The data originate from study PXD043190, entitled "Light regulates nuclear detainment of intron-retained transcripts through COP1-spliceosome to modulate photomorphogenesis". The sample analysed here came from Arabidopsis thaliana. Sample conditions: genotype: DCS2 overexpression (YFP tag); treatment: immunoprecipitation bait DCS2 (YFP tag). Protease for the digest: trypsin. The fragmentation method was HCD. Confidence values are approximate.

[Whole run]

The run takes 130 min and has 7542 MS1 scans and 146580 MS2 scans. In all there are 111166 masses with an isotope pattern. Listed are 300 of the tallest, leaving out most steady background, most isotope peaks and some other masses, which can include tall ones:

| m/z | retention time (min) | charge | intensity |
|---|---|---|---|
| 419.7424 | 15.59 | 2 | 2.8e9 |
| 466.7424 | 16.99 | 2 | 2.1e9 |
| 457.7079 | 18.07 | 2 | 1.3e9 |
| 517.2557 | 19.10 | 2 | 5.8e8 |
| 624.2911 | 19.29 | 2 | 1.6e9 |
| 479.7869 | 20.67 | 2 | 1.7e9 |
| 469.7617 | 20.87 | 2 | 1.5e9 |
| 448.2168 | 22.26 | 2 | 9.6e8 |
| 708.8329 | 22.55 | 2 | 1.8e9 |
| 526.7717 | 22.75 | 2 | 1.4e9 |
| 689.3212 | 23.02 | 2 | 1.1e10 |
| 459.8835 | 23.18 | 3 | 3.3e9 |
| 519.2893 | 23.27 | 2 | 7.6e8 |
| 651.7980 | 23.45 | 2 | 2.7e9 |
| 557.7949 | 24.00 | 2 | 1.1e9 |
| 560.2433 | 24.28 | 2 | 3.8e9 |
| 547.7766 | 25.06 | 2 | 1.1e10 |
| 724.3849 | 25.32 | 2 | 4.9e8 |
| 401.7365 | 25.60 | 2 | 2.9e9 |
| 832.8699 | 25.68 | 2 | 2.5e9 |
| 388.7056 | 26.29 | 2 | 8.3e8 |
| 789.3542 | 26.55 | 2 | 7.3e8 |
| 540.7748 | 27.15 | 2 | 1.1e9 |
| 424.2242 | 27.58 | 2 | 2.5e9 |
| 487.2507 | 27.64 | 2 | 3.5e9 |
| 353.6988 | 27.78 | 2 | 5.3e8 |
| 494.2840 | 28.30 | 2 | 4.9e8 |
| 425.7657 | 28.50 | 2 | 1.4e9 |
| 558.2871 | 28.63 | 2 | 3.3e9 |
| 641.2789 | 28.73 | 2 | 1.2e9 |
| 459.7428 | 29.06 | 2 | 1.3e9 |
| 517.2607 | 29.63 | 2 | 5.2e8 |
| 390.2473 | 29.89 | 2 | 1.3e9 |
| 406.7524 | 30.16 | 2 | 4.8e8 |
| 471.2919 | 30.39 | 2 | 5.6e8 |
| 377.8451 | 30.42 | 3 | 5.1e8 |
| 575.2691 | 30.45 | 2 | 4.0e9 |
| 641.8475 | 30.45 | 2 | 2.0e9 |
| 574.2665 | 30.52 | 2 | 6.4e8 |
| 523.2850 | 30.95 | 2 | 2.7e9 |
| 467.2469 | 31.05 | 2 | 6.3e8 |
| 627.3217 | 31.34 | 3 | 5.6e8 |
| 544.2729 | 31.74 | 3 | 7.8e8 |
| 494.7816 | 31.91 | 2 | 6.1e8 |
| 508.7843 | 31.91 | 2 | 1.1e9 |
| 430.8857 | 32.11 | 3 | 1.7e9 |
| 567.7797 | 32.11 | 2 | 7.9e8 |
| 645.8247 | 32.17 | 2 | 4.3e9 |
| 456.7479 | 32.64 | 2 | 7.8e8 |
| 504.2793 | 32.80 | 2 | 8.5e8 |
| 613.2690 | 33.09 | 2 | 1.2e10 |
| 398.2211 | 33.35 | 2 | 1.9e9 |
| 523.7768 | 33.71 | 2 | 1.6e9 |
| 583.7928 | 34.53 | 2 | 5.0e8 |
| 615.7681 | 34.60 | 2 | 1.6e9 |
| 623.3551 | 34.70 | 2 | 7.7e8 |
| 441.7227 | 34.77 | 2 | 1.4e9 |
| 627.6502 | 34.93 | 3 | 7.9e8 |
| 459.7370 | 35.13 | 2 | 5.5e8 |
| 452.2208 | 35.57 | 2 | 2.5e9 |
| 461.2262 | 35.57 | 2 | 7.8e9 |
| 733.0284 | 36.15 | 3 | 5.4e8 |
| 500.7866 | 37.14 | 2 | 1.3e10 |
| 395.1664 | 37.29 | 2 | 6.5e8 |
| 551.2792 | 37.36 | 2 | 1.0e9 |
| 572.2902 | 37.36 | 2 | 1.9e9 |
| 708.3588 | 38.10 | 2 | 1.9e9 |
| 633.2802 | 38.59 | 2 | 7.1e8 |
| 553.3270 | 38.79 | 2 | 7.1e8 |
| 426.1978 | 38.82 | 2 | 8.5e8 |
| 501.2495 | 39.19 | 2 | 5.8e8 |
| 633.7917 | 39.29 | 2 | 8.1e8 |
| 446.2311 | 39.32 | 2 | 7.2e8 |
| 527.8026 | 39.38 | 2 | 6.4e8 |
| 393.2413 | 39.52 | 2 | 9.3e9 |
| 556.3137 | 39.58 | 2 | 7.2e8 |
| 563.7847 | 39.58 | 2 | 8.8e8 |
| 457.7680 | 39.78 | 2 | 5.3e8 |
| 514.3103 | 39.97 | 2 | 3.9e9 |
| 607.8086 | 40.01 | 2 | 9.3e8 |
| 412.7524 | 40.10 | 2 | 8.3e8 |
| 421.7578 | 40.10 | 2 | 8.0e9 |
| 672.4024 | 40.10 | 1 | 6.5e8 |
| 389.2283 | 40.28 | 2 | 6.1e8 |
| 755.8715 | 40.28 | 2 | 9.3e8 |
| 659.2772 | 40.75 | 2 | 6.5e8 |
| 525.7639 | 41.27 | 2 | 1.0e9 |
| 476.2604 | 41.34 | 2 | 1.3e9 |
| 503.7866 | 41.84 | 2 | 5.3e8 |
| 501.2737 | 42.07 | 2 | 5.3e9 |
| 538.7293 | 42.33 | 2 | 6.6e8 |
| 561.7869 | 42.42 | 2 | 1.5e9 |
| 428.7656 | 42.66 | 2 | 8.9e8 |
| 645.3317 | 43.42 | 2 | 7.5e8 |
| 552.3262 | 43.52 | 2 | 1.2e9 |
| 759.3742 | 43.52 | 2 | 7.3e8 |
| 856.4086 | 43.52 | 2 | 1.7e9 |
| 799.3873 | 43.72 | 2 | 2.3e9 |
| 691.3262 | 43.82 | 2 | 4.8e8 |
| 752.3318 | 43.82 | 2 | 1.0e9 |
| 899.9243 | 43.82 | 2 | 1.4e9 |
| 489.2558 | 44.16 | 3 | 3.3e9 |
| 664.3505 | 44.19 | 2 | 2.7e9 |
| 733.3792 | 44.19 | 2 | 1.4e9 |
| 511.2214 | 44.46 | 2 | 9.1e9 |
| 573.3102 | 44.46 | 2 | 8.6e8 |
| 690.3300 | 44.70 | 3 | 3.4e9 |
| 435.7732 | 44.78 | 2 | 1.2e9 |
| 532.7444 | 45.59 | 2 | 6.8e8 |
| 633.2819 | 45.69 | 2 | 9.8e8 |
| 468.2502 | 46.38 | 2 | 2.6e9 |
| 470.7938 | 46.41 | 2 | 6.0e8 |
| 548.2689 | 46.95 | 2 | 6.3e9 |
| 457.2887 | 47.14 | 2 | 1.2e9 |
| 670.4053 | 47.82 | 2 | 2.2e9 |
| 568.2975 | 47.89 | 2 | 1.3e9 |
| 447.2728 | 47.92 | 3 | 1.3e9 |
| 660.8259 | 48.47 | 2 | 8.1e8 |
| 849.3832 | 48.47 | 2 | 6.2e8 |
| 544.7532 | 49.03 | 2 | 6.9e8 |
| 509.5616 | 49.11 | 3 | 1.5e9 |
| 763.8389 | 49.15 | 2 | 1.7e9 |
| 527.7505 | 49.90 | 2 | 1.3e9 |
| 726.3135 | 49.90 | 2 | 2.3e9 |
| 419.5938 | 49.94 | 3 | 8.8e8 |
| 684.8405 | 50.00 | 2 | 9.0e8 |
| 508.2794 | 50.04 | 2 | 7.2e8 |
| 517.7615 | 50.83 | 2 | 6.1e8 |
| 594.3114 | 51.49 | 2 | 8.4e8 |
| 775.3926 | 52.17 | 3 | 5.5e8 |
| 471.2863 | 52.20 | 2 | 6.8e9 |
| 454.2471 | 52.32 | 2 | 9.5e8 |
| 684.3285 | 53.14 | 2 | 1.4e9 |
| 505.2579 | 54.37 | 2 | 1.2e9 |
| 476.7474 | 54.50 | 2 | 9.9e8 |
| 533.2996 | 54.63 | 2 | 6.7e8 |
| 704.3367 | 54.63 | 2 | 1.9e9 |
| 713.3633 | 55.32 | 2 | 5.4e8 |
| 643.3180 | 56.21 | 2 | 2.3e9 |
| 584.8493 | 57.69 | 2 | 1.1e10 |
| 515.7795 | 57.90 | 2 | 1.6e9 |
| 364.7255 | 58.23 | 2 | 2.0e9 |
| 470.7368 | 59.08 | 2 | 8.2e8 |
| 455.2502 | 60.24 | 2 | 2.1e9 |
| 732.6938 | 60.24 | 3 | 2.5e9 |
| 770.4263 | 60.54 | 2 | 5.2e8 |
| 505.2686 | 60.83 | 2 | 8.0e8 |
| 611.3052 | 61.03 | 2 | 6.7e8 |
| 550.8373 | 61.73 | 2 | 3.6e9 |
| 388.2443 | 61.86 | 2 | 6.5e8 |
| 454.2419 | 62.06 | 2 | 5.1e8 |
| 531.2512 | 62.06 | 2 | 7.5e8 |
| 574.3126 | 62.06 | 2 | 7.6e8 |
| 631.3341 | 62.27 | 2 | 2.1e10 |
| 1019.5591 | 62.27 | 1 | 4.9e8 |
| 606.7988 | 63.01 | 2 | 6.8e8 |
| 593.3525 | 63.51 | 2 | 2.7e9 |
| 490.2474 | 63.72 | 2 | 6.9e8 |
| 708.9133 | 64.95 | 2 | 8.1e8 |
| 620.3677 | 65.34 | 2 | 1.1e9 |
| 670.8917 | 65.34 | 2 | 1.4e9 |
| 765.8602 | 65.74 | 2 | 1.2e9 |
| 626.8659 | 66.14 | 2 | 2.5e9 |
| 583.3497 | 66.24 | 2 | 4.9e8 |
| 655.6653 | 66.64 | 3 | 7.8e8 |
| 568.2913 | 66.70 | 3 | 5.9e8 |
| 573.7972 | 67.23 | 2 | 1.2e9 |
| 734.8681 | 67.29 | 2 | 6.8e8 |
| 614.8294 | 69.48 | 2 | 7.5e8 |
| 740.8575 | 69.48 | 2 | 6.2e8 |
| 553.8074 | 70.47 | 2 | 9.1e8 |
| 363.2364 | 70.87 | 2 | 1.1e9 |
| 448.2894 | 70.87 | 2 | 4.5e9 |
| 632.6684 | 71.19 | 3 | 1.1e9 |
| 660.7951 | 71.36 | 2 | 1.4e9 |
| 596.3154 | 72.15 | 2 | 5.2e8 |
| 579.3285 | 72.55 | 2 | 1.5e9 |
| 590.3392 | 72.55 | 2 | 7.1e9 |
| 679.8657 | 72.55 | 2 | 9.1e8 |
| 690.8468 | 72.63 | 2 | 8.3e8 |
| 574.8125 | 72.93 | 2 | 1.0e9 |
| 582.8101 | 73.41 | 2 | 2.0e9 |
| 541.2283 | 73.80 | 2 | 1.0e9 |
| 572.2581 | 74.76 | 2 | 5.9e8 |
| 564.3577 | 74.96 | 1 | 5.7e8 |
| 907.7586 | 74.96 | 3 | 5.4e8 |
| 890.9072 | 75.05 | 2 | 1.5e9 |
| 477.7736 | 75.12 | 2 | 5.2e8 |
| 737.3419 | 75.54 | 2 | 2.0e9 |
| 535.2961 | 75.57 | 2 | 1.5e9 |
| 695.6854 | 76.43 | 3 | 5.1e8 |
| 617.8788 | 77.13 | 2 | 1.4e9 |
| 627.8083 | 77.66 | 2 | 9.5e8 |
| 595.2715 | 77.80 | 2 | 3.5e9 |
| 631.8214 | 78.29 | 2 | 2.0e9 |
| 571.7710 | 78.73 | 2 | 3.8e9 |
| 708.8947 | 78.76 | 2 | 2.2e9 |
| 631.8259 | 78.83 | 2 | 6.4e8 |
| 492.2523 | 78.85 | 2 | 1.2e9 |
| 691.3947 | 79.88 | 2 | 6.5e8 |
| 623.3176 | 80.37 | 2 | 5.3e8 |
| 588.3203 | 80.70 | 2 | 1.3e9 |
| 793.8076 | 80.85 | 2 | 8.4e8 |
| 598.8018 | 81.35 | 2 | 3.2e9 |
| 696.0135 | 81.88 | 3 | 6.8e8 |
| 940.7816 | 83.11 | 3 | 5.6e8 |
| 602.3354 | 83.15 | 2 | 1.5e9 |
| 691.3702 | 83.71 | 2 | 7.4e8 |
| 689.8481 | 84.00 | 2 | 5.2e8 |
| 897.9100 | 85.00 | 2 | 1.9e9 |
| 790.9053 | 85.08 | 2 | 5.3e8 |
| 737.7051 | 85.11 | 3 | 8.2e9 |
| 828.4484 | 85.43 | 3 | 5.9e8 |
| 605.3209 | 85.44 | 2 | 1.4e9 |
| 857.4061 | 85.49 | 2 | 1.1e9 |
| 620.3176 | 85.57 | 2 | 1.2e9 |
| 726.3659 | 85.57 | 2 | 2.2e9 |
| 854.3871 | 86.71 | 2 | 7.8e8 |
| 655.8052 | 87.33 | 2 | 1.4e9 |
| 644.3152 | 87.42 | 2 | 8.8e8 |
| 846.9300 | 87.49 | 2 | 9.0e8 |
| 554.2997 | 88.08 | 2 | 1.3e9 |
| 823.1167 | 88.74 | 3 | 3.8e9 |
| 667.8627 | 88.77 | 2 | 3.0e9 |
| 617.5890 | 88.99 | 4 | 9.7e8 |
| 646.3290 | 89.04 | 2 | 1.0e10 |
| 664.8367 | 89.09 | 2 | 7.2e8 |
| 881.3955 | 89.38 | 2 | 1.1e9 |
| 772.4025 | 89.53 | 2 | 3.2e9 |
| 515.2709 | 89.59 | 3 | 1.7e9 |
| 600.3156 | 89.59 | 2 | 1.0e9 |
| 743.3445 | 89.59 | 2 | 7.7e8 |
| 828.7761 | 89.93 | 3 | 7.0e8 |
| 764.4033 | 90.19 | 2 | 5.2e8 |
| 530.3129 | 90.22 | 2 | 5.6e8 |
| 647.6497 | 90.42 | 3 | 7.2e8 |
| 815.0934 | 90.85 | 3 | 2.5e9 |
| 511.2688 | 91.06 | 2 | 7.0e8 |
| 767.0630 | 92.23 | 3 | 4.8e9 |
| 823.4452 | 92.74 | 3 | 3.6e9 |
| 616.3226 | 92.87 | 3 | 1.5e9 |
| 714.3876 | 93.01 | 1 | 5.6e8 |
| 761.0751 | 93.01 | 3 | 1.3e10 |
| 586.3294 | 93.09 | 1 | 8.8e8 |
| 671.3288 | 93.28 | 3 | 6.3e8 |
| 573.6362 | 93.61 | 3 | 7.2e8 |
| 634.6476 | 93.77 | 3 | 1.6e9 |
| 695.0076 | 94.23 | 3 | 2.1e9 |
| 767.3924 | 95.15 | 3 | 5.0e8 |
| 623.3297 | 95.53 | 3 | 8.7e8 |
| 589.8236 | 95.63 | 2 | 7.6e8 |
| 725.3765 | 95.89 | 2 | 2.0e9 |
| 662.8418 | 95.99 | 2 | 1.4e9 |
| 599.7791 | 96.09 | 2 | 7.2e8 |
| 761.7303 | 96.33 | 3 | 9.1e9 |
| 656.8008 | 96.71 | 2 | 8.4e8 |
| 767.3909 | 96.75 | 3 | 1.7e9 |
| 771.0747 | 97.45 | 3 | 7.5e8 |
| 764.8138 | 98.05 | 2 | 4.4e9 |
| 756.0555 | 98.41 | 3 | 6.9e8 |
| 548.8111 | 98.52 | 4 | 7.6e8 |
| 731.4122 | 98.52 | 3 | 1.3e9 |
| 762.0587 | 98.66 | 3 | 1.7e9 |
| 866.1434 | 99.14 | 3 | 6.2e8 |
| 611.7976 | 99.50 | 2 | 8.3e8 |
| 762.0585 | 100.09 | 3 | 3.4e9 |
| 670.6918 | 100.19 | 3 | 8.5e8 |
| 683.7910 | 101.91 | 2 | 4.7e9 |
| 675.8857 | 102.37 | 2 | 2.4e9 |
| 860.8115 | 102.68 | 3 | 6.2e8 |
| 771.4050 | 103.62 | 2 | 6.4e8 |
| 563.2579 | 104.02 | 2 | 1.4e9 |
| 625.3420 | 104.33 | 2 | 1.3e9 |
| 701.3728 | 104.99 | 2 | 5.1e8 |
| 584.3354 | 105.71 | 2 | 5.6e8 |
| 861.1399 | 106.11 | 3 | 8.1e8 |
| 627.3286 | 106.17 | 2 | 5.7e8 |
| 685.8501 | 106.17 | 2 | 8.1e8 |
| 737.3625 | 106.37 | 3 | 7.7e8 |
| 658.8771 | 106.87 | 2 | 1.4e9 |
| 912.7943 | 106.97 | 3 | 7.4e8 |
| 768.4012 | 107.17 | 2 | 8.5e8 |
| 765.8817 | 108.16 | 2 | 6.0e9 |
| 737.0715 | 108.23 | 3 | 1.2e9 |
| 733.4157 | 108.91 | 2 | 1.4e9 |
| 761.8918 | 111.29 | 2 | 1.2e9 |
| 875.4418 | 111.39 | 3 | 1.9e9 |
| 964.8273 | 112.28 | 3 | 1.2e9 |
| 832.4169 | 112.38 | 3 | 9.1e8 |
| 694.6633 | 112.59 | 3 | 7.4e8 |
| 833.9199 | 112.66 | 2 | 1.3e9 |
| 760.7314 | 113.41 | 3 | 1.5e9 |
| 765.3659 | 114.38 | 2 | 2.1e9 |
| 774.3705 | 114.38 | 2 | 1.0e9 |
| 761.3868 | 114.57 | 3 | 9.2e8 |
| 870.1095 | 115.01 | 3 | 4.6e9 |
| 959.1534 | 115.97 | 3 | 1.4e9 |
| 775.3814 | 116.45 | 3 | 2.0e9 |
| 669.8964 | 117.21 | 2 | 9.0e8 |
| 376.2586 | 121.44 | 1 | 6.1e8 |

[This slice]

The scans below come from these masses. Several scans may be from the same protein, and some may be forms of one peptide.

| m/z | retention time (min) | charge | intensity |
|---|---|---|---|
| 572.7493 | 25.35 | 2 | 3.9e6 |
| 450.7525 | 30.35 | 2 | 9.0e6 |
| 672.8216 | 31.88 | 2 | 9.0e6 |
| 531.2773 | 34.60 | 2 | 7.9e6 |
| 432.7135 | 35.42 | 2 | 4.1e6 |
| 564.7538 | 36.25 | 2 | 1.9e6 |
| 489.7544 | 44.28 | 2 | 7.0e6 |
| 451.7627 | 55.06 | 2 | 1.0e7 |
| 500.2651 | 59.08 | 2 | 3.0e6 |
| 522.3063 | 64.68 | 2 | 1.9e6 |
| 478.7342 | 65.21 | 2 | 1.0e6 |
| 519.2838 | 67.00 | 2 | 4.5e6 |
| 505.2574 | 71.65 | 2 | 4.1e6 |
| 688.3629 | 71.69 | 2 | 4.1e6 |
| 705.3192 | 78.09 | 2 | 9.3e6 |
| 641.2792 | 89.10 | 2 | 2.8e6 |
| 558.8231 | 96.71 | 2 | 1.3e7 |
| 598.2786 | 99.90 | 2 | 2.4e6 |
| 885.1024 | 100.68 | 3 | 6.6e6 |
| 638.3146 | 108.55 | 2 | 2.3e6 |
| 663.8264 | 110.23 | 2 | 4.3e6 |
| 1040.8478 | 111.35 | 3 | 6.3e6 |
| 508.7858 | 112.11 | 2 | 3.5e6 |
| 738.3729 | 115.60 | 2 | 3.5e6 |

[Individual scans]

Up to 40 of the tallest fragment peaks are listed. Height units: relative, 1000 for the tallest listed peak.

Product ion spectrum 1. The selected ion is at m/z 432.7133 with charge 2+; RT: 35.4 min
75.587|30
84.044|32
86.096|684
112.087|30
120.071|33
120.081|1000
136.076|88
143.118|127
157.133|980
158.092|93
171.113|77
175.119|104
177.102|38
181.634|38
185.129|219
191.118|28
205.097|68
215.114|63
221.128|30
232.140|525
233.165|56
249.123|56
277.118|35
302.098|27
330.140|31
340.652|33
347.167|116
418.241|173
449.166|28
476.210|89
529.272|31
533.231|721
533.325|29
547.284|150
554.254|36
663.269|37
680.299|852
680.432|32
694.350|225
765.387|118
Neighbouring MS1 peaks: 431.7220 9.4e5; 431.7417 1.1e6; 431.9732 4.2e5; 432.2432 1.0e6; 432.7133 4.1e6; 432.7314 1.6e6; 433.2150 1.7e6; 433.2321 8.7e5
Marked peaks: {"y1 +R": 175.119, "y2 +G": 232.140, "y3 +D": 347.167, "y4 +E": 476.210, "y5 +G": 533.231, "y6 +F": 680.299, "y6++": 340.652, "b2 +AL": 185.129, "y1-NH3": 158.092, "y2-NH3": 215.114, "y3-NH3": 330.140, "y6-NH3": 663.269, "a2": 157.133, "int. FG-CO": 177.102, "int. FG": 205.097, "int. GED": 302.098, "int. FGED": 449.166, "imm. E-H2O": 84.044, "imm. L/I": 86.096, "imm. R-NH3": 112.087, "imm. F": 120.081}
Hits:
  ALFGEDGR - 0.99

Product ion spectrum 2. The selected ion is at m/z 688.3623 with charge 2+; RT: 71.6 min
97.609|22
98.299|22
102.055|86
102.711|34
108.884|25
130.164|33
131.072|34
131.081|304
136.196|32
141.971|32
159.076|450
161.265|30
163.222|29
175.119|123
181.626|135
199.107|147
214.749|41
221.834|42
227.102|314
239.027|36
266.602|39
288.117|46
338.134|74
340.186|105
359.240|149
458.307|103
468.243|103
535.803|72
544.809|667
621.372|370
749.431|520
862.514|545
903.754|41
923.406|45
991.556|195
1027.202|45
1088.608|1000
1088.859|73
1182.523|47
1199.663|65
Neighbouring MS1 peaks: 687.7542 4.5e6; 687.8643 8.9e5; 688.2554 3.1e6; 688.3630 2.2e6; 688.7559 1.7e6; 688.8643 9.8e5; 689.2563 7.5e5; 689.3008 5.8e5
Marked peaks: {"y1 +R": 175.119, "y3 +AL": 359.240, "y4 +V": 458.307, "y5 +Y": 621.372, "y6 +Q": 749.431, "y7 +I": 862.514, "y8 +E": 991.556, "y9 +P": 1088.608, "y9++": 544.809, "b2 +SA": 159.076, "b3 +E": 288.117, "y9-H2O++": 535.803, "a2": 131.081, "int. EP-CO": 199.107, "int. EP": 227.102, "int. PEI": 340.186, "int. PEIQ": 468.243, "imm. E": 102.055}
Hits:
  SAEPEIQYVALR - 0.99

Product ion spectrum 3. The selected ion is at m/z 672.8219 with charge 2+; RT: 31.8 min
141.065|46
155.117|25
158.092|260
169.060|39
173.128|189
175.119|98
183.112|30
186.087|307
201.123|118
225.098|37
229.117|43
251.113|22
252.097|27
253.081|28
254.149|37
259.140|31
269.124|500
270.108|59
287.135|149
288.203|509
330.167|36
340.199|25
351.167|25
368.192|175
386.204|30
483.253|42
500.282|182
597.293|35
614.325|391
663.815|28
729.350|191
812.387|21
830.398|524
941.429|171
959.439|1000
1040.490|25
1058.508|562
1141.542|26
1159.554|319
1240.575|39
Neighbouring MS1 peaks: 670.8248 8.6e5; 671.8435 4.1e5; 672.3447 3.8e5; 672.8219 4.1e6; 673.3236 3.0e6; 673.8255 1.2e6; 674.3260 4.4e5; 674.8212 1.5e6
Marked peaks: {"y1 +R": 175.119, "y2 +L": 288.203, "y4 +PD": 500.282, "y5 +N": 614.325, "y6 +D": 729.350, "y7 +T": 830.398, "y8 +E": 959.439, "y9 +V": 1058.508, "y10 +T": 1159.554, "b2 +NA": 186.087, "b3 +T": 287.135, "b4 +V": 386.204, "y4-NH3": 483.253, "y5-NH3": 597.293, "y7-H2O": 812.387, "y8-H2O": 941.429, "y9-H2O": 1040.490, "y10-H2O": 1141.542, "b2-NH3": 169.060, "b3-H2O": 269.124, "b3-NH3": 270.108, "b4-H2O": 368.192, "a2": 158.092, "a3": 259.140, "precursor-H2O++": 663.815, "int. TV-CO": 173.128, "int. TV-H2O": 183.112, "int. TV": 201.123, "int. VE": 229.117, "int. TVE": 330.167}
Hits:
  NATVETDNPDLR - 0.99

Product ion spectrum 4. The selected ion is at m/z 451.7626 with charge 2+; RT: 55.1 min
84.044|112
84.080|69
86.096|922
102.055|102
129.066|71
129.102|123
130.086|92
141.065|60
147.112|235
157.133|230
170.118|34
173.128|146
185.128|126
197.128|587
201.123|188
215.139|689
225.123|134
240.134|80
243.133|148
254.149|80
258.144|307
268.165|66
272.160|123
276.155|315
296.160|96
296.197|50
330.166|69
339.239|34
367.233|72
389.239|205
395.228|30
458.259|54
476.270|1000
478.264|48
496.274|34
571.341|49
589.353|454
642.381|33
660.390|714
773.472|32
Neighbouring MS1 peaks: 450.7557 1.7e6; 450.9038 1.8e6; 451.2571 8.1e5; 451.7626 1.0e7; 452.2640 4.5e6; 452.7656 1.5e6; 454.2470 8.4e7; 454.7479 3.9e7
Marked peaks: {"y1 +K": 147.112, "y2 +E": 276.155, "y3 +L": 389.239, "y4 +S": 476.270, "y5 +L": 589.353, "y6 +A": 660.390, "y7 +L": 773.472, "b2 +EL": 243.133, "y1-H2O": 129.102, "y1-NH3": 130.086, "y2-H2O": 258.144, "y4-H2O": 458.259, "y5-H2O": 571.341, "y6-H2O": 642.381, "b2-H2O": 225.123, "b3-H2O": 296.160, "b5-H2O": 496.274, "a1": 102.055, "a2": 215.139, "int. LA-CO": 157.133, "int. LS-CO": 173.128, "int. LA": 185.128, "int. LS": 201.123, "int. ALS-H2O": 254.149, "int. ALS": 272.160, "int. SLE": 330.166, "imm. E-H2O": 84.044, "imm. K-NH3": 84.080, "imm. L/I": 86.096}
Hits:
  ELALSLEK - 0.99

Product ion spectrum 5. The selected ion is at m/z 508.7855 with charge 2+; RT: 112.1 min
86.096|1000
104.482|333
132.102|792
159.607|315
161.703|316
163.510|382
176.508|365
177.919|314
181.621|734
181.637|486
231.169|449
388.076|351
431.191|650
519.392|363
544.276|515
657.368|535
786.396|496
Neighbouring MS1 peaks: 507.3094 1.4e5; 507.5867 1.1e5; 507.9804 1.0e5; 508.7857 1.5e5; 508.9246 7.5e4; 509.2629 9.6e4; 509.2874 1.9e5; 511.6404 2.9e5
Marked peaks: {"y1 +L": 132.102, "y2 +V": 231.169, "b5": 544.276, "b6 +I": 657.368, "b7 +E": 786.396, "int. PFGE": 431.191, "imm. L/I": 86.096}
Hits:
  LPFGEIEVL - 0.99

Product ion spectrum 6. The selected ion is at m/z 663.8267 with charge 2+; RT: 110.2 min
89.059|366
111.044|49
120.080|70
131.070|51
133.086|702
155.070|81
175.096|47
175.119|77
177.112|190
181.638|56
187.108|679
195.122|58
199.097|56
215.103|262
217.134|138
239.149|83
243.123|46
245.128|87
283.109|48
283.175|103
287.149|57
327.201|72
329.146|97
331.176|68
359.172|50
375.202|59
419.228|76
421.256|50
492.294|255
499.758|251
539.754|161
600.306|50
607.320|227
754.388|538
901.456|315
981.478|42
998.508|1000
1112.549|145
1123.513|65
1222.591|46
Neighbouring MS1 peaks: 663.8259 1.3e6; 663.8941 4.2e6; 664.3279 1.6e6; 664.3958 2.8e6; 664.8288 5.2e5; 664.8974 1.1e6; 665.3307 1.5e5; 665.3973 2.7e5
Marked peaks: {"y1 +R": 175.119, "y3 +FV": 421.256, "y4 +A": 492.294, "y5 +D": 607.320, "y6 +F": 754.388, "y7 +F": 901.456, "y8 +P": 998.508, "y8++": 499.758, "y9 +N": 1112.549, "b2 +DV": 215.103, "b3 +N": 329.146, "y8-NH3": 981.478, "a2": 187.108, "int. PF-CO": 217.134, "int. PF": 245.128, "int. NPF": 359.172, "imm. F": 120.080}
Hits:
  DVNPFFDAFVR - 0.99

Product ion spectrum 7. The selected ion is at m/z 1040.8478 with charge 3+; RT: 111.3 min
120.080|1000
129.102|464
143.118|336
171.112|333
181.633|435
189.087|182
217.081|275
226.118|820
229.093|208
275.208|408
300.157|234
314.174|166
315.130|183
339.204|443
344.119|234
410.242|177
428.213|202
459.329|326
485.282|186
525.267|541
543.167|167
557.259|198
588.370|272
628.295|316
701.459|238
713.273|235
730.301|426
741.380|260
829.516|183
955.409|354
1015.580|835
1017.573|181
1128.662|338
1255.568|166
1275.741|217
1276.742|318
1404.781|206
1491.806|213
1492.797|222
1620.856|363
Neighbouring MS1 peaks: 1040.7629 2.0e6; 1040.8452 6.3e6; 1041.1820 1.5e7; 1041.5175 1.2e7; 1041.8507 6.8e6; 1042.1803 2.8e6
Marked peaks: {"y2 +KK": 275.208, "y4 +AI": 459.329, "y5 +E": 588.370, "y6 +I": 701.459, "y7 +Q": 829.516, "y9 +GE": 1015.580, "y10 +L": 1128.662, "y11 +F": 1275.741, "y12 +E": 1404.781, "y13 +S": 1491.806, "y14 +E": 1620.856, "b2 +VA": 171.112, "b7": 730.301, "b9 +PQ": 955.409, "y1-H2O": 129.102, "b7-NH3": 713.273, "a2": 143.118, "int. SE-CO": 189.087, "int. SE": 217.081, "int. PQ": 226.118, "int. NN": 229.093, "int. LAD": 300.157, "int. GEQ": 315.130, "int. PQL": 339.204, "int. NND": 344.119, "int. PQLA": 410.242, "int. QLAD": 428.213, "int. PQLAD": 525.267, "imm. F": 120.080, "y11 M+1": 1276.742, "y13 M+1": 1492.797}
Hits:
  VASENNDPQLADFVESEFLGEQIEAIKK - 0.99

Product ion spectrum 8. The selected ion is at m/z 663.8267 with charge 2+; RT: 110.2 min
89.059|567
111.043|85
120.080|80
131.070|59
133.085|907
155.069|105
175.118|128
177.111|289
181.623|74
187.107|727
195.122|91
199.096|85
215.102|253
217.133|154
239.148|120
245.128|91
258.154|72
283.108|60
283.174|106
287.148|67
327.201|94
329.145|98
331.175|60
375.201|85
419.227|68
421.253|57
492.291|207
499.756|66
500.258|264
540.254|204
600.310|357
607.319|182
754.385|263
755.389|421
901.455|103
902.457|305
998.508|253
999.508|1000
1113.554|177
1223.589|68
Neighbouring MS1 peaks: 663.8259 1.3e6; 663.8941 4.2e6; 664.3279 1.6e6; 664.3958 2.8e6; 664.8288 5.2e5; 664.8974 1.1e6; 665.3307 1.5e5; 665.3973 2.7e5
The same precursor as scan 6 and at about the same time. Shared peaks include that scan's y1, y3, y4, y5, y6, y7, y8 and y8++.
Marked peaks: {"y1 +R": 175.118, "y3 +FV": 421.253, "y4 +A": 492.291, "y5 +D": 607.319, "y6 +F": 754.385, "y7 +F": 901.455, "y8 +P": 998.508, "y8++": 499.756, "b2 +DV": 215.102, "b3 +N": 329.145, "a2": 187.107, "imm. F": 120.080}
Hits:
  DVNPFFDAFVR - 0.99

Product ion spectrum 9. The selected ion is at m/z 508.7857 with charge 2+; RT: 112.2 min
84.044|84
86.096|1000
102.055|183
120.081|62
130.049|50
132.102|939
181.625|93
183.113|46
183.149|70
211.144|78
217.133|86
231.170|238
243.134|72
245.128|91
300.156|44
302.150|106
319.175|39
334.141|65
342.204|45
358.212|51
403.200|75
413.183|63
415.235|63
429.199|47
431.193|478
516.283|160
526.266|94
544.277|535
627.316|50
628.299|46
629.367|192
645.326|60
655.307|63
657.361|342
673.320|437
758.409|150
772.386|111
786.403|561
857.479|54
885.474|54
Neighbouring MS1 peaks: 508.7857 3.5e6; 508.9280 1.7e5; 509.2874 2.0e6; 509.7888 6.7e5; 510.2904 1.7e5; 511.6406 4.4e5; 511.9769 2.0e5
Same precursor as scan 5 and at about the same time. Recurring here: scan 5's b5, b6, b7, y1 and y2.
Marked peaks: {"y1 +L": 132.102, "y2 +V": 231.170, "b2 +LP": 211.144, "b3 +F": 358.212, "b4 +G": 415.235, "b5 +E": 544.277, "b6 +I": 657.361, "b7 +E": 786.403, "b8 +V": 885.474, "y3-H2O": 342.204, "b5-H2O": 526.266, "a2": 183.149, "a5": 516.283, "a6": 629.367, "a7": 758.409, "a8": 857.479, "int. PF-CO": 217.133, "int. EI": 243.134, "int. PF": 245.128, "int. GEI": 300.156, "int. PFG": 302.150, "int. FGE": 334.141, "int. GEIE": 429.199, "int. PFGE": 431.193, "int. PFGEIE": 673.320, "imm. E-H2O": 84.044, "imm. L/I": 86.096, "imm. E": 102.055, "imm. F": 120.081}
Hits:
  LPFGEIEVL - 0.99

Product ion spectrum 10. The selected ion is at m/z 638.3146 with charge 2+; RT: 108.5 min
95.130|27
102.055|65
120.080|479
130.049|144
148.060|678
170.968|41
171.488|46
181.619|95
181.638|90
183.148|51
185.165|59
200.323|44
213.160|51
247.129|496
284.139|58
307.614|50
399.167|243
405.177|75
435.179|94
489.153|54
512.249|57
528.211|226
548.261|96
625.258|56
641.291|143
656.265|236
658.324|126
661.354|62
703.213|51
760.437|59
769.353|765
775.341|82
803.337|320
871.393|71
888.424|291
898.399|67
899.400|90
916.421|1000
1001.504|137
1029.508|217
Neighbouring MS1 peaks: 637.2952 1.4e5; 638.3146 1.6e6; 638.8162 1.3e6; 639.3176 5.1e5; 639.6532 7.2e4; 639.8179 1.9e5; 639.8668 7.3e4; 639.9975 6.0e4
Marked peaks: {"y1 +E": 148.060, "y2 +V": 247.129, "b4": 512.249, "b5 +E": 641.291, "b6 +Q": 769.353, "b7 +F": 916.421, "b8 +L": 1029.508, "y1-H2O": 130.049, "b7-H2O": 898.399, "b7-NH3": 899.400, "a2": 183.148, "a7": 888.424, "a8": 1001.504, "int. LV-CO": 185.165, "int. LV": 213.160, "int. PW": 284.139, "int. PWD": 399.167, "int. EQF": 405.177, "int. PWDE": 528.211, "int. PWDEQ": 656.265, "int. PWDEQF": 803.337, "imm. E": 102.055, "imm. F": 120.080}
Hits:
  IPWDEQFLVE - 0.99

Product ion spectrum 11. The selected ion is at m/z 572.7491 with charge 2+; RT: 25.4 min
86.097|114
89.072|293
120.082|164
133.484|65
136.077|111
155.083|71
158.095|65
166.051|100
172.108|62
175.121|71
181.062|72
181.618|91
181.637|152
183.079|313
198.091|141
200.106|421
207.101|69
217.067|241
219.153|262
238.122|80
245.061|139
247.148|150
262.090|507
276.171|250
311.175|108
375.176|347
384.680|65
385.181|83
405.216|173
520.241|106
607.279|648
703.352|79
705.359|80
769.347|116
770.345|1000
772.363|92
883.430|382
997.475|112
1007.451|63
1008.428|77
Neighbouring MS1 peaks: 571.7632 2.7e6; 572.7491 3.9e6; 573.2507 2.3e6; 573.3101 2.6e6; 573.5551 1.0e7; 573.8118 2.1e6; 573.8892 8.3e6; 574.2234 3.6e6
Marked peaks: {"y1 +R": 175.121, "y2 +T": 276.171, "y3 +E": 405.216, "y4 +D": 520.241, "y5 +S": 607.279, "y6 +Y": 770.345, "y7 +L": 883.430, "y8 +N": 997.475, "b2 +M[Oxidation]N": 262.090, "b3 +L": 375.176, "y1-NH3": 158.095, "b2-CH4SO": 198.091, "b2-NH3": 245.061, "b3-CH4SO": 311.175, "imm. L/I": 86.097, "imm. Y": 136.077}
Hits:
  M[Oxidation]NLYSDETR - 0.99

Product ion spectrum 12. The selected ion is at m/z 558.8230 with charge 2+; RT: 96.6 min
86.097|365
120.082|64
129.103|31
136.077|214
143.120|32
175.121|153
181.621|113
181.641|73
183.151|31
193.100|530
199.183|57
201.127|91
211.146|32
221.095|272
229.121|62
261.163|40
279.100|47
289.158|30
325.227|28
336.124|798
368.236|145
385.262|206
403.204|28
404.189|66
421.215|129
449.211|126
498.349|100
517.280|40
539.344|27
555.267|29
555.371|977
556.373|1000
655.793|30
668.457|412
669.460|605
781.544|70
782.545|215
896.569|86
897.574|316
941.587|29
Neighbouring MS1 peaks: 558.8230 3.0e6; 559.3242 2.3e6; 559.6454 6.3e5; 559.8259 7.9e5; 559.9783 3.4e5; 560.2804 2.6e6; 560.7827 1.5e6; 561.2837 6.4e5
Marked peaks: {"y1 +R": 175.121, "y3 +PL": 385.262, "y4 +L": 498.349, "y5 +G": 555.371, "y6 +I": 668.457, "y7 +L": 781.544, "y8 +D": 896.569, "b2 +GY": 221.095, "b3 +D": 336.124, "b4 +L": 449.211, "y3-NH3": 368.236, "a2": 193.100, "a4": 421.215, "int. LP-CO": 183.151, "int. DL-CO": 201.127, "int. LP": 211.146, "int. DL": 229.121, "int. YD": 279.100, "imm. L/I": 86.097, "imm. Y": 136.077}
Hits:
  GYDLIGLPLR - 0.99

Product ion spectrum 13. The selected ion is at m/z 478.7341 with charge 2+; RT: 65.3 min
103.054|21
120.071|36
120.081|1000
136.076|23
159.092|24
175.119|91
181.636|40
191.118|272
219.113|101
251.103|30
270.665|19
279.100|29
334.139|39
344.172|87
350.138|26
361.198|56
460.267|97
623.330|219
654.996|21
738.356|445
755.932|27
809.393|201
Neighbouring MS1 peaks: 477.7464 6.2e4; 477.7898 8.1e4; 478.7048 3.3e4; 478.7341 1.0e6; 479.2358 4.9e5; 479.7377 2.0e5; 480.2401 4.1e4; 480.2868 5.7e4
Marked peaks: {"y1 +R": 175.119, "y2 +W": 361.198, "y3 +V": 460.267, "y4 +Y": 623.330, "y5 +D": 738.356, "y6 +A": 809.393, "b2 +FA": 219.113, "b3 +D": 334.139, "y2-NH3": 344.172, "a2": 191.118, "int. DY-CO": 251.103, "int. DY": 279.100, "imm. F": 120.081, "imm. Y": 136.076, "imm. W": 159.092}
Hits:
  FADYVWR - 0.99

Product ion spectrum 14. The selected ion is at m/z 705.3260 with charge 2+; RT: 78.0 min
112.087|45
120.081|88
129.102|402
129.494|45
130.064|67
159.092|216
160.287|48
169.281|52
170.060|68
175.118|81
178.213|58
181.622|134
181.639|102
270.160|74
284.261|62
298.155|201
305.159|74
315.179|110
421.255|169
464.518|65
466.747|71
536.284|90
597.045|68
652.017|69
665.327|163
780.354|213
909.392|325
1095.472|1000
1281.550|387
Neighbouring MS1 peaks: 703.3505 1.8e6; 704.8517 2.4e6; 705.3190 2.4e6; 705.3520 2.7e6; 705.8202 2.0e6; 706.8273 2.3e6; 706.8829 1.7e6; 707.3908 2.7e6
Marked peaks: {"y1 +R": 175.118, "y3 +VF": 421.255, "y4 +D": 536.284, "y5 +E": 665.327, "y6 +D": 780.354, "y7 +E": 909.392, "y8 +W": 1095.472, "y9 +W": 1281.550, "b2 +KW": 315.179, "y2-NH3": 305.159, "b2-NH3": 298.155, "imm. R-NH3": 112.087, "imm. F": 120.081, "imm. W": 159.092}
Hits:
  KWWEDEDVFR - 0.99

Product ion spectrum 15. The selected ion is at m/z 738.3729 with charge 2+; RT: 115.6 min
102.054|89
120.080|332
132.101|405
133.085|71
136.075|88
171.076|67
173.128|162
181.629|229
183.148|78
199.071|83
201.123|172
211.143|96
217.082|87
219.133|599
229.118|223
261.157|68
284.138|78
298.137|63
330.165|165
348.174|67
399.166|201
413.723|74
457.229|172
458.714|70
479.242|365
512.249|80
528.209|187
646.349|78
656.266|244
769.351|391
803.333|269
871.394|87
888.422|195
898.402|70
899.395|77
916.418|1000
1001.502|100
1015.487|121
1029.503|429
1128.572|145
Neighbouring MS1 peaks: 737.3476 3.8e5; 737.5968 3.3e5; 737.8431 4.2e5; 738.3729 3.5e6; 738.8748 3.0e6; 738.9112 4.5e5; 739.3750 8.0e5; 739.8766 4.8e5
Relative to scan 10, the neutral mass is about 200.12 Da heavier. Shared peaks include that scan's b4, b6, b7 and b8. Shifted by that mass: scan 10's y1 to 348.174 (y3 here).
Marked peaks: {"y1 +L": 132.101, "y2 +S": 219.133, "y3 +E": 348.174, "b2 +IP": 211.143, "b4 +WD": 512.249, "b6 +EQ": 769.351, "b7 +F": 916.418, "b8 +L": 1029.503, "b9 +V": 1128.572, "y2-H2O": 201.123, "y3-H2O": 330.165, "b7-H2O": 898.402, "b7-NH3": 899.395, "a2": 183.148, "a7": 888.422, "a8": 1001.502, "int. ES-H2O": 199.071, "int. ES": 217.082, "int. VE": 229.118, "int. FL": 261.157, "int. PW": 284.138, "int. PWD": 399.166, "int. PWDE": 528.209, "int. PWDEQ": 656.266, "int. PWDEQF": 803.333, "imm. E": 102.054, "imm. F": 120.080}
Hits:
  IPWDEQFLVESL - 0.99

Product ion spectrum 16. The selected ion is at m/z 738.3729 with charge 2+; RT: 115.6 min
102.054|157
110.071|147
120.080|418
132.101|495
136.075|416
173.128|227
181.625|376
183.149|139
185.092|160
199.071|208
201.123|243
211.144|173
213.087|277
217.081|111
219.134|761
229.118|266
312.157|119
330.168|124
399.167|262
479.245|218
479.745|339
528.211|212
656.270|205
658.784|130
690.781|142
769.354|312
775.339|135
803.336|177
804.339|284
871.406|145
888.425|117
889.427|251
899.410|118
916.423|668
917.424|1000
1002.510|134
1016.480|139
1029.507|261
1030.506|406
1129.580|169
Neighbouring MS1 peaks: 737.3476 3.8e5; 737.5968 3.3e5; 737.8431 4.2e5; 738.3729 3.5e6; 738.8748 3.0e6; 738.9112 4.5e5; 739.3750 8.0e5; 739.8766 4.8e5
Same precursor as scan 15 and at about the same time. Recurring here: scan 15's b2, b6, b7, b8, y1 and y2.
Marked peaks: {"y1 +L": 132.101, "y2 +S": 219.134, "b2 +IP": 211.144, "b6": 769.354, "b7 +F": 916.423, "b8 +L": 1029.507, "y2-H2O": 201.123, "y3-H2O": 330.168, "a2": 183.149, "a7": 888.425, "int. PWD": 399.167, "int. PWDE": 528.211, "int. PWDEQ": 656.270, "int. PWDEQF": 803.336, "imm. E": 102.054, "imm. F": 120.080}
Hits:
  IPWDEQFLVESL - 0.99

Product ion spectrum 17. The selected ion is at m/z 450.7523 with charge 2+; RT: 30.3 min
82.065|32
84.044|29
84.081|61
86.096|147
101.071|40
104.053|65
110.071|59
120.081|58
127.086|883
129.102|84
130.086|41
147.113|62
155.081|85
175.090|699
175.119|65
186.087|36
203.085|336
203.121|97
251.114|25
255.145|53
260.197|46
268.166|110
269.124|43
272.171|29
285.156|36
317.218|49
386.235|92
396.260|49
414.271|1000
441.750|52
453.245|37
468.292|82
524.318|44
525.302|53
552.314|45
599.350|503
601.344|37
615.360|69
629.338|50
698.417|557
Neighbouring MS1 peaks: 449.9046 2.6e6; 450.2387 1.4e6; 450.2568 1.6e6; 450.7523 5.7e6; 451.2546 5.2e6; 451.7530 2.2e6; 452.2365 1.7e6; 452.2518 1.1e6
Marked peaks: {"y1 +K": 147.113, "y2 +L": 260.197, "y3 +G": 317.218, "y4 +P": 414.271, "y6 +GQ": 599.350, "y7 +V": 698.417, "b2 +AM": 203.085, "y1-H2O": 129.102, "y1-NH3": 130.086, "y4-H2O": 396.260, "y5-NH3": 525.302, "a2": 175.090, "precursor-H2O++": 441.750, "int. PG-CO": 127.086, "int. PG": 155.081, "int. GQ": 186.087, "int. PGL": 268.166, "int. VGQ": 285.156, "imm. Q-NH3": 84.044, "imm. K-NH3": 84.081, "imm. L/I": 86.096, "imm. Q": 101.071, "imm. M": 104.053}
Hits:
  AMVGQPGLK - 0.99

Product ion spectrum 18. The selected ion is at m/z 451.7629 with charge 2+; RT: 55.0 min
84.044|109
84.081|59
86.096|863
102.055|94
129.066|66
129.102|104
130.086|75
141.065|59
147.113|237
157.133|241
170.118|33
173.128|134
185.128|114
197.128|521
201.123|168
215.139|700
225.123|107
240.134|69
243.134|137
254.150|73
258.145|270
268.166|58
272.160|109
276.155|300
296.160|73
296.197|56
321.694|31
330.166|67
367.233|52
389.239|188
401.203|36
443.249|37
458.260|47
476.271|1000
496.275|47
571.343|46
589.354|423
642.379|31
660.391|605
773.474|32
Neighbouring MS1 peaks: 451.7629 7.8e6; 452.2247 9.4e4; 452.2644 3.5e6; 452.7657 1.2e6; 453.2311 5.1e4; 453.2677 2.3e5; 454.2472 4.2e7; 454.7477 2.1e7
Same precursor as scan 4 and at about the same time. Recurring here: scan 4's b2, y1, y2, y3, y4, y5, y6 and y7.
Marked peaks: {"y1 +K": 147.113, "y2 +E": 276.155, "y3 +L": 389.239, "y4 +S": 476.271, "y5 +L": 589.354, "y6 +A": 660.391, "y7 +L": 773.474, "b2 +EL": 243.134, "y1-H2O": 129.102, "y1-NH3": 130.086, "y2-H2O": 258.145, "y4-H2O": 458.260, "y5-H2O": 571.343, "y6-H2O": 642.379, "y6-H2O++": 321.694, "b2-H2O": 225.123, "b3-H2O": 296.160, "b5-H2O": 496.275, "a1": 102.055, "a2": 215.139, "precursor-NH3++": 443.249, "int. LA-CO": 157.133, "int. LS-CO": 173.128, "int. LA": 185.128, "int. LS": 201.123, "int. ALS-H2O": 254.150, "int. ALS": 272.160, "int. SLE": 330.166, "imm. E-H2O": 84.044, "imm. K-NH3": 84.081, "imm. L/I": 86.096}
Hits:
  ELALSLEK - 0.99

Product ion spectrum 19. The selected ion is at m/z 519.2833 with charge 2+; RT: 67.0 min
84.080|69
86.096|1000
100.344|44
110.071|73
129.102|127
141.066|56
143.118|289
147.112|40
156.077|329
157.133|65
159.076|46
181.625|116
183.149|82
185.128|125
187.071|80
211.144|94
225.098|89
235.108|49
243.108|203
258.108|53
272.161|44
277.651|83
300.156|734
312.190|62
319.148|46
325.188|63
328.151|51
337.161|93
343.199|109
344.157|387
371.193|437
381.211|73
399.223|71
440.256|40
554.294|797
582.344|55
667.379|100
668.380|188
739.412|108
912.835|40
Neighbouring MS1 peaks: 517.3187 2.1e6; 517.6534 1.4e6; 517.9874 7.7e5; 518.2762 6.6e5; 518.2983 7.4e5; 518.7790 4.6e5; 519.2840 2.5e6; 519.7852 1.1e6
Marked peaks: {"y1 +H": 156.077, "y2 +S": 243.108, "y3 +T": 344.157, "y5 +PI": 554.294, "y5++": 277.651, "y6 +I": 667.379, "b2 +AD": 187.071, "b3 +L": 300.156, "b4 +A": 371.193, "y2-H2O": 225.098, "y6-H2O++": 325.188, "a2": 159.076, "a3": 272.161, "a4": 343.199, "int. LA-CO": 157.133, "int. IP-CO": 183.149, "int. LA": 185.128, "int. IP": 211.144, "int. PIT": 312.190, "int. PITS": 399.223, "imm. L/I": 86.096, "imm. H": 110.071}
Hits:
  ADLAIPITSH - 0.99

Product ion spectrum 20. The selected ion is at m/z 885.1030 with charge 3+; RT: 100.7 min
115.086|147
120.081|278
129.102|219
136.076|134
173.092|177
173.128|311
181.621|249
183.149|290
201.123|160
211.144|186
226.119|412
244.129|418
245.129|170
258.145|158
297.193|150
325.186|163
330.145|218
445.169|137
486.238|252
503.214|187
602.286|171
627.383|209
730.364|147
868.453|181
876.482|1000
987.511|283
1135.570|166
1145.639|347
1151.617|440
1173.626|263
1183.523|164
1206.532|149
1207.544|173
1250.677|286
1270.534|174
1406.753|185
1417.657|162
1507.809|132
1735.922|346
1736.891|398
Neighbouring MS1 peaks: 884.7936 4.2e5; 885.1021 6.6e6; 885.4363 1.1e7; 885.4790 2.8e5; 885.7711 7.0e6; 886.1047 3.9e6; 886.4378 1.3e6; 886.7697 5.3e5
Marked peaks: {"y7": 876.482, "y9 +FQ": 1151.617, "y10 +V": 1250.677, "y12 +GV": 1406.753, "y13 +T": 1507.809, "y15 +PM": 1735.922, "y15++": 868.453, "b3 +AAT": 244.129, "y1-H2O": 129.102, "y8-NH3": 987.511, "b3-H2O": 226.119, "b4-H2O": 325.186, "a2": 115.086, "int. AT": 173.092, "int. TV-CO": 173.128, "int. TV": 201.123, "int. PF": 245.129, "int. TGV": 258.145, "int. PMT": 330.145, "int. DTNN": 445.169, "int. PMTGV": 486.238, "int. PFEE": 503.214, "imm. F": 120.081}
Hits:
  AATVDTNNMPMTGVVFQPFEEVKK - 0.90

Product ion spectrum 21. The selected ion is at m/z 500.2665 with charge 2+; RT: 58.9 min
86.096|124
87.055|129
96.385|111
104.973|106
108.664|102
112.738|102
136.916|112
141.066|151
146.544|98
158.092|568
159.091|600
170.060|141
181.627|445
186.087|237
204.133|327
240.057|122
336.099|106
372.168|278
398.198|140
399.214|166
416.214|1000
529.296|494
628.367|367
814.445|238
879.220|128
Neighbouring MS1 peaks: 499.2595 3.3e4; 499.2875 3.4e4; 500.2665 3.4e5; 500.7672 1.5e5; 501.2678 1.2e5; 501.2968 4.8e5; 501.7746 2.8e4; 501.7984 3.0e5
Marked peaks: {"y2 +GK": 204.133, "y4 +PD": 416.214, "y5 +L": 529.296, "y6 +V": 628.367, "y7 +W": 814.445, "b2 +NA": 186.087, "b3 +W": 372.168, "y7-NH3++": 399.214, "a1": 87.055, "a2": 158.092, "imm. L/I": 86.096, "imm. W": 159.091}
Hits:
  NAWVLPDGK - 0.99

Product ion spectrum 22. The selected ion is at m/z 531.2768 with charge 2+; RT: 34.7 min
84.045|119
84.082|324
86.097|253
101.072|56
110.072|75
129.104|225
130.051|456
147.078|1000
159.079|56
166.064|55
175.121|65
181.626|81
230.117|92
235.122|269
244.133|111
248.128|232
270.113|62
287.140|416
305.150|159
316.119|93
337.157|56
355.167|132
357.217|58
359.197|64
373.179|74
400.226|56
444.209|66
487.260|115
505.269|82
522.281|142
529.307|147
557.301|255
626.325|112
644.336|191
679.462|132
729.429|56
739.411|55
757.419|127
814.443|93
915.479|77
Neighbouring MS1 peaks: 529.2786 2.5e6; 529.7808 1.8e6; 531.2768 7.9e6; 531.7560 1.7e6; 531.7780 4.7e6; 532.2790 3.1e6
Marked peaks: {"y1 +Q": 147.078, "y2 +T": 248.128, "y3 +G": 305.150, "y5 +SI": 505.269, "b2 +KD": 244.133, "b3 +E": 373.179, "b5 +AI": 557.301, "b6 +S": 644.336, "b7 +I": 757.419, "b8 +G": 814.443, "y1-NH3": 130.051, "y2-H2O": 230.117, "y3-H2O": 287.140, "y4-H2O": 400.226, "y5-H2O": 487.260, "b3-H2O": 355.167, "b6-H2O": 626.325, "b7-H2O": 739.411, "a5": 529.307, "a7": 729.429, "precursor-H2O++": 522.281, "int. GT": 159.079, "int. DEA": 316.119, "int. SIGT": 359.197, "imm. E-H2O": 84.045, "imm. K-NH3": 84.082, "imm. L/I": 86.097, "imm. Q": 101.072}
Hits:
  KDEAISIGTQ - 0.99

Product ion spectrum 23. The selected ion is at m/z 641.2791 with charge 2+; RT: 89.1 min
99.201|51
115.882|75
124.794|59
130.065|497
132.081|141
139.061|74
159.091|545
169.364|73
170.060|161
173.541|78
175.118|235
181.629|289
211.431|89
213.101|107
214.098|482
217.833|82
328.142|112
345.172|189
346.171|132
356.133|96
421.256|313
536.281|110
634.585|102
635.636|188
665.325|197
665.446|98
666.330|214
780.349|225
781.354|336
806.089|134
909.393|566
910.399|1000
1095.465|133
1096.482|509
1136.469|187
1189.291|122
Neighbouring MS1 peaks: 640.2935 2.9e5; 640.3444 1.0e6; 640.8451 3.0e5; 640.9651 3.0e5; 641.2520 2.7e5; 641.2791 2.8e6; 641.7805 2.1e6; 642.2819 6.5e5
Relative to scan 14, the neutral mass is about 128.09 Da lighter. Shared peaks include that scan's y1, y3, y4, y5, y6, y7 and y8.
Marked peaks: {"y1 +R": 175.118, "y3 +VF": 421.256, "y4 +D": 536.281, "y5 +E": 665.325, "y6 +D": 780.349, "y7 +E": 909.393, "y8 +W": 1095.465, "a2": 345.172, "imm. W": 159.091}
Hits:
  WWEDEDVFR - 0.99

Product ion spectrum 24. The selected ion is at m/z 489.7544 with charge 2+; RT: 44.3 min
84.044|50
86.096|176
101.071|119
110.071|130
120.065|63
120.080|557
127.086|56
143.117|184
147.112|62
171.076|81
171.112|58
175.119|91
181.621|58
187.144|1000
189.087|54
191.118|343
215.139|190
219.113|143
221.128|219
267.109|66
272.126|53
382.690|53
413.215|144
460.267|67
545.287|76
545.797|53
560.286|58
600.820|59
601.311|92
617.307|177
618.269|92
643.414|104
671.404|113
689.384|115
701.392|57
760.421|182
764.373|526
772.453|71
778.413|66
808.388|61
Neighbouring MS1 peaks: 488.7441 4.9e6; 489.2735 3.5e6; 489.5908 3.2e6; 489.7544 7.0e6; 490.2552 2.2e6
Marked peaks: {"y1 +K": 147.112, "y3 +HE": 413.215, "y4 +F": 560.286, "y5 +G": 617.307, "y6 +F": 764.373, "y6++": 382.690, "b2 +TL": 215.139, "a2": 187.144, "int. HE": 267.109, "imm. E-H2O": 84.044, "imm. L/I": 86.096, "imm. H": 110.071, "imm. F": 120.080}
Hits:
  TLFGFHEK - 0.95

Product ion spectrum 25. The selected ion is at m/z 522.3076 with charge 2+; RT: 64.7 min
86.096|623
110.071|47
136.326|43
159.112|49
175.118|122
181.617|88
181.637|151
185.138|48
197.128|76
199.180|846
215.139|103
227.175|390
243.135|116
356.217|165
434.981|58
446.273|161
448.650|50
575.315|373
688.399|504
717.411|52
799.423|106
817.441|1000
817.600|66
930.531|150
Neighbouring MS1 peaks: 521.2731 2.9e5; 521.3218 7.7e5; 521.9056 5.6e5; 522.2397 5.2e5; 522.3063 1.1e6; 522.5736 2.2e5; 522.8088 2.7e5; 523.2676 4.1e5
Marked peaks: {"y1 +R": 175.118, "y4 +ATV": 446.273, "y5 +E": 575.315, "y6 +I": 688.399, "y7 +E": 817.441, "y8 +L": 930.531, "b2 +LL": 227.175, "b3 +E": 356.217, "y7-H2O": 799.423, "a2": 199.180, "int. LE-CO": 215.139, "int. LE": 243.135, "imm. L/I": 86.096}
Hits:
  LLEIEATVR - 0.99

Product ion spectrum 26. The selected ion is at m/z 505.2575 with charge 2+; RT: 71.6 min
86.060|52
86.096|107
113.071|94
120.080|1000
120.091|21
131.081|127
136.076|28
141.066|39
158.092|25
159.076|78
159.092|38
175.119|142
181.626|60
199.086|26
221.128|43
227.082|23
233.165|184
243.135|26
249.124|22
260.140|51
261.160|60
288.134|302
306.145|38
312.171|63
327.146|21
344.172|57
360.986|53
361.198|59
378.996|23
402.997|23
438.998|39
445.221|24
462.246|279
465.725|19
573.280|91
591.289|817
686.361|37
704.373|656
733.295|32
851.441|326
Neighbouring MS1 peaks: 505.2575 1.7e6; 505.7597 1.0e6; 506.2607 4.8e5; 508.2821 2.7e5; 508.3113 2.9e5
Marked peaks: {"y1 +R": 175.119, "y2 +W": 361.198, "y3 +T": 462.246, "y4 +E": 591.289, "y5 +L": 704.373, "y6 +F": 851.441, "b2 +GT": 159.076, "b3 +F": 306.145, "y1-NH3": 158.092, "y2-NH3": 344.172, "y3-NH3": 445.221, "y4-H2O": 573.280, "y5-H2O": 686.361, "b2-H2O": 141.066, "b3-H2O": 288.134, "a2": 131.081, "int. TF-CO": 221.128, "int. FL-CO": 233.165, "int. LE": 243.135, "int. TF": 249.124, "int. FL": 261.160, "imm. L/I": 86.096, "imm. F": 120.080, "imm. W": 159.092}
Hits:
  GTFLETWR - 0.99

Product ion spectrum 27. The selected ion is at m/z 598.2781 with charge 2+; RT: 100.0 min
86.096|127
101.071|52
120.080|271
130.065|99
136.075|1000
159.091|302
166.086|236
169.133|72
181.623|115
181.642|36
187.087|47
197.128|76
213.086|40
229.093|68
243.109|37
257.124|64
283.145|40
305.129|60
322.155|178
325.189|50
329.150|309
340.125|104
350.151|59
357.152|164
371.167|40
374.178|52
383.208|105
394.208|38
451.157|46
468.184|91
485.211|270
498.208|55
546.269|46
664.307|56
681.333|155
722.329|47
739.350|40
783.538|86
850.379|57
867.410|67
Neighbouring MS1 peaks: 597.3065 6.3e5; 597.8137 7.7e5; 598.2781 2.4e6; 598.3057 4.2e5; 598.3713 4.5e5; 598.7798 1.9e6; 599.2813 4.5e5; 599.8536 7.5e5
Marked peaks: {"y1 +F": 166.086, "y2 +Y": 329.150, "b2 +NN": 229.093, "b3 +Q": 357.152, "b4 +Q": 485.211, "b6 +PV": 681.333, "b7 +W": 867.410, "b3-NH3": 340.125, "b4-NH3": 468.184, "b6-NH3": 664.307, "b7-NH3": 850.379, "int. PV-CO": 169.133, "int. PV": 197.128, "int. NQ": 243.109, "int. QQ": 257.124, "int. WY-CO": 322.155, "int. QPV": 325.189, "int. WY": 350.151, "int. NQQ": 371.167, "int. PVW": 383.208, "int. PVWY": 546.269, "imm. Q": 101.071, "imm. F": 120.080, "imm. Y": 136.075, "imm. W": 159.091}
Hits:
  NNQQPVWYF - 0.99

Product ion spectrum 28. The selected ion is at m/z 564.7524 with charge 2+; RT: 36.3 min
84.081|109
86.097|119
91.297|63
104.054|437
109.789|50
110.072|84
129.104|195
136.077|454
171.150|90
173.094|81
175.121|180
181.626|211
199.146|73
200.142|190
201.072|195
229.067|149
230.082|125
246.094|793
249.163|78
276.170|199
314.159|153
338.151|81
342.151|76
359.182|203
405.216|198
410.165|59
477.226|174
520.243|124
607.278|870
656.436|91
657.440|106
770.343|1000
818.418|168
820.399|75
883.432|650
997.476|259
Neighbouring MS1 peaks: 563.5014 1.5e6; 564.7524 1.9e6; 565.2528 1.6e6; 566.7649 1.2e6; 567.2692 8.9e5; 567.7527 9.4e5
Relative to scan 11, this peptide measures about 15.99 Da lighter. The peaks in common include scan 11's y1, y2, y3, y4, y5, y6, y7 and y8. Moved by the same mass: that scan's b2 to 246.094, b3 to 359.182.
Marked peaks: {"y1 +R": 175.121, "y2 +T": 276.170, "y3 +E": 405.216, "y4 +D": 520.243, "y5 +S": 607.278, "y6 +Y": 770.343, "y7 +L": 883.432, "y8 +N": 997.476, "b2 +MN": 246.094, "b3 +L": 359.182, "b2-NH3": 229.067, "b3-NH3": 342.151, "imm. L/I": 86.097, "imm. M": 104.054, "imm. Y": 136.077}
Hits:
  MNLYSDETR - 0.99

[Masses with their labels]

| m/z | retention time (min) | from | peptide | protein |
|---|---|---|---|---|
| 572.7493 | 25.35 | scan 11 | M[Oxidation]NLYSDETR | At1g09620 |
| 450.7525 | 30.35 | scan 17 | AMVGQPGLK | BETAB-AD |
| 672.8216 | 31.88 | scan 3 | NATVETDNPDLR | BETAB-AD (or a close relative) |
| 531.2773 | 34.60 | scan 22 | KDEAISIGTQ | At1g09620 |
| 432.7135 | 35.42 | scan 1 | ALFGEDGR | BETAB-AD |
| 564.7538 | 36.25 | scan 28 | MNLYSDETR | At1g09620 |
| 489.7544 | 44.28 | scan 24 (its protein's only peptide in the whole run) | TLFGFHEK | APG (rests on one peptide) |
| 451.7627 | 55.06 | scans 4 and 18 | ELALSLEK | FER1 (or a close relative) |
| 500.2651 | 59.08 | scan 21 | NAWVLPDGK | At1g09620 |
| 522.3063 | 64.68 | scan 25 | LLEIEATVR | At1g09620 |
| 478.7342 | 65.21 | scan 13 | FADYVWR | At1g09620 |
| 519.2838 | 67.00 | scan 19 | ADLAIPITSH | FER1 |
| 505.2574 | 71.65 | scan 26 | GTFLETWR | BETAB-AD |
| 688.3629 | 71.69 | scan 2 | SAEPEIQYVALR | BETAB-AD (or a close relative) |
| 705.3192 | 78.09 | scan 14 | KWWEDEDVFR | At1g09620 |
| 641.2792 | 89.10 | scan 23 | WWEDEDVFR | At1g09620 |
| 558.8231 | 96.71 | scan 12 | GYDLIGLPLR | At1g09620 |
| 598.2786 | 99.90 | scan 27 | NNQQPVWYF | BETAB-AD (or a close relative) |
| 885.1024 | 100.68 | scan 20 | AATVDTNNMPMTGVVFQPFEEVKK | FER1 |
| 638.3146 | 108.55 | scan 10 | IPWDEQFLVE | At1g09620 |
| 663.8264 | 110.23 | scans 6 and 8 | DVNPFFDAFVR | At1g09620 |
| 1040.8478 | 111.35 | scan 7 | VASENNDPQLADFVESEFLGEQIEAIKK | FER1 |
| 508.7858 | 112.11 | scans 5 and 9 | LPFGEIEVL | At1g09620 |
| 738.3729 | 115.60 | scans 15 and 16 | IPWDEQFLVESL | At1g09620 |

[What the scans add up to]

- Scans 1, 2, 3, 17, 26 and 27: 6 peptides of Beta-adaptin-like protein B (BETAB-AD, Q9SUS3). These scans cover residues 293-304, 510-521, 764-772, 780-787, 791-798 and 862-870 of its 894 residues. 3 of the peptides could also come from a close relative.
- Scans 4, 7, 18, 19 and 20: 4 peptides of Ferritin-1, chloroplastic (FER1, Q39101). These scans cover residues 49-82, 183-190 and 202-229 of its 255 residues. 1 of the peptides could also come from a close relative.
- Scans 5, 6, 8, 9, 10, 11, 12, 13, 14, 15, 16, 21, 22, 23, 25 and 28: 12 peptides of Leucine--tRNA ligase, cytoplasmic (At1g09620, F4I116). These scans cover residues 14-32, 213-223, 308-316, 358-367, 553-561, 586-597, 866-872, 1007-1016 and 1022-1030 of its 1091 residues.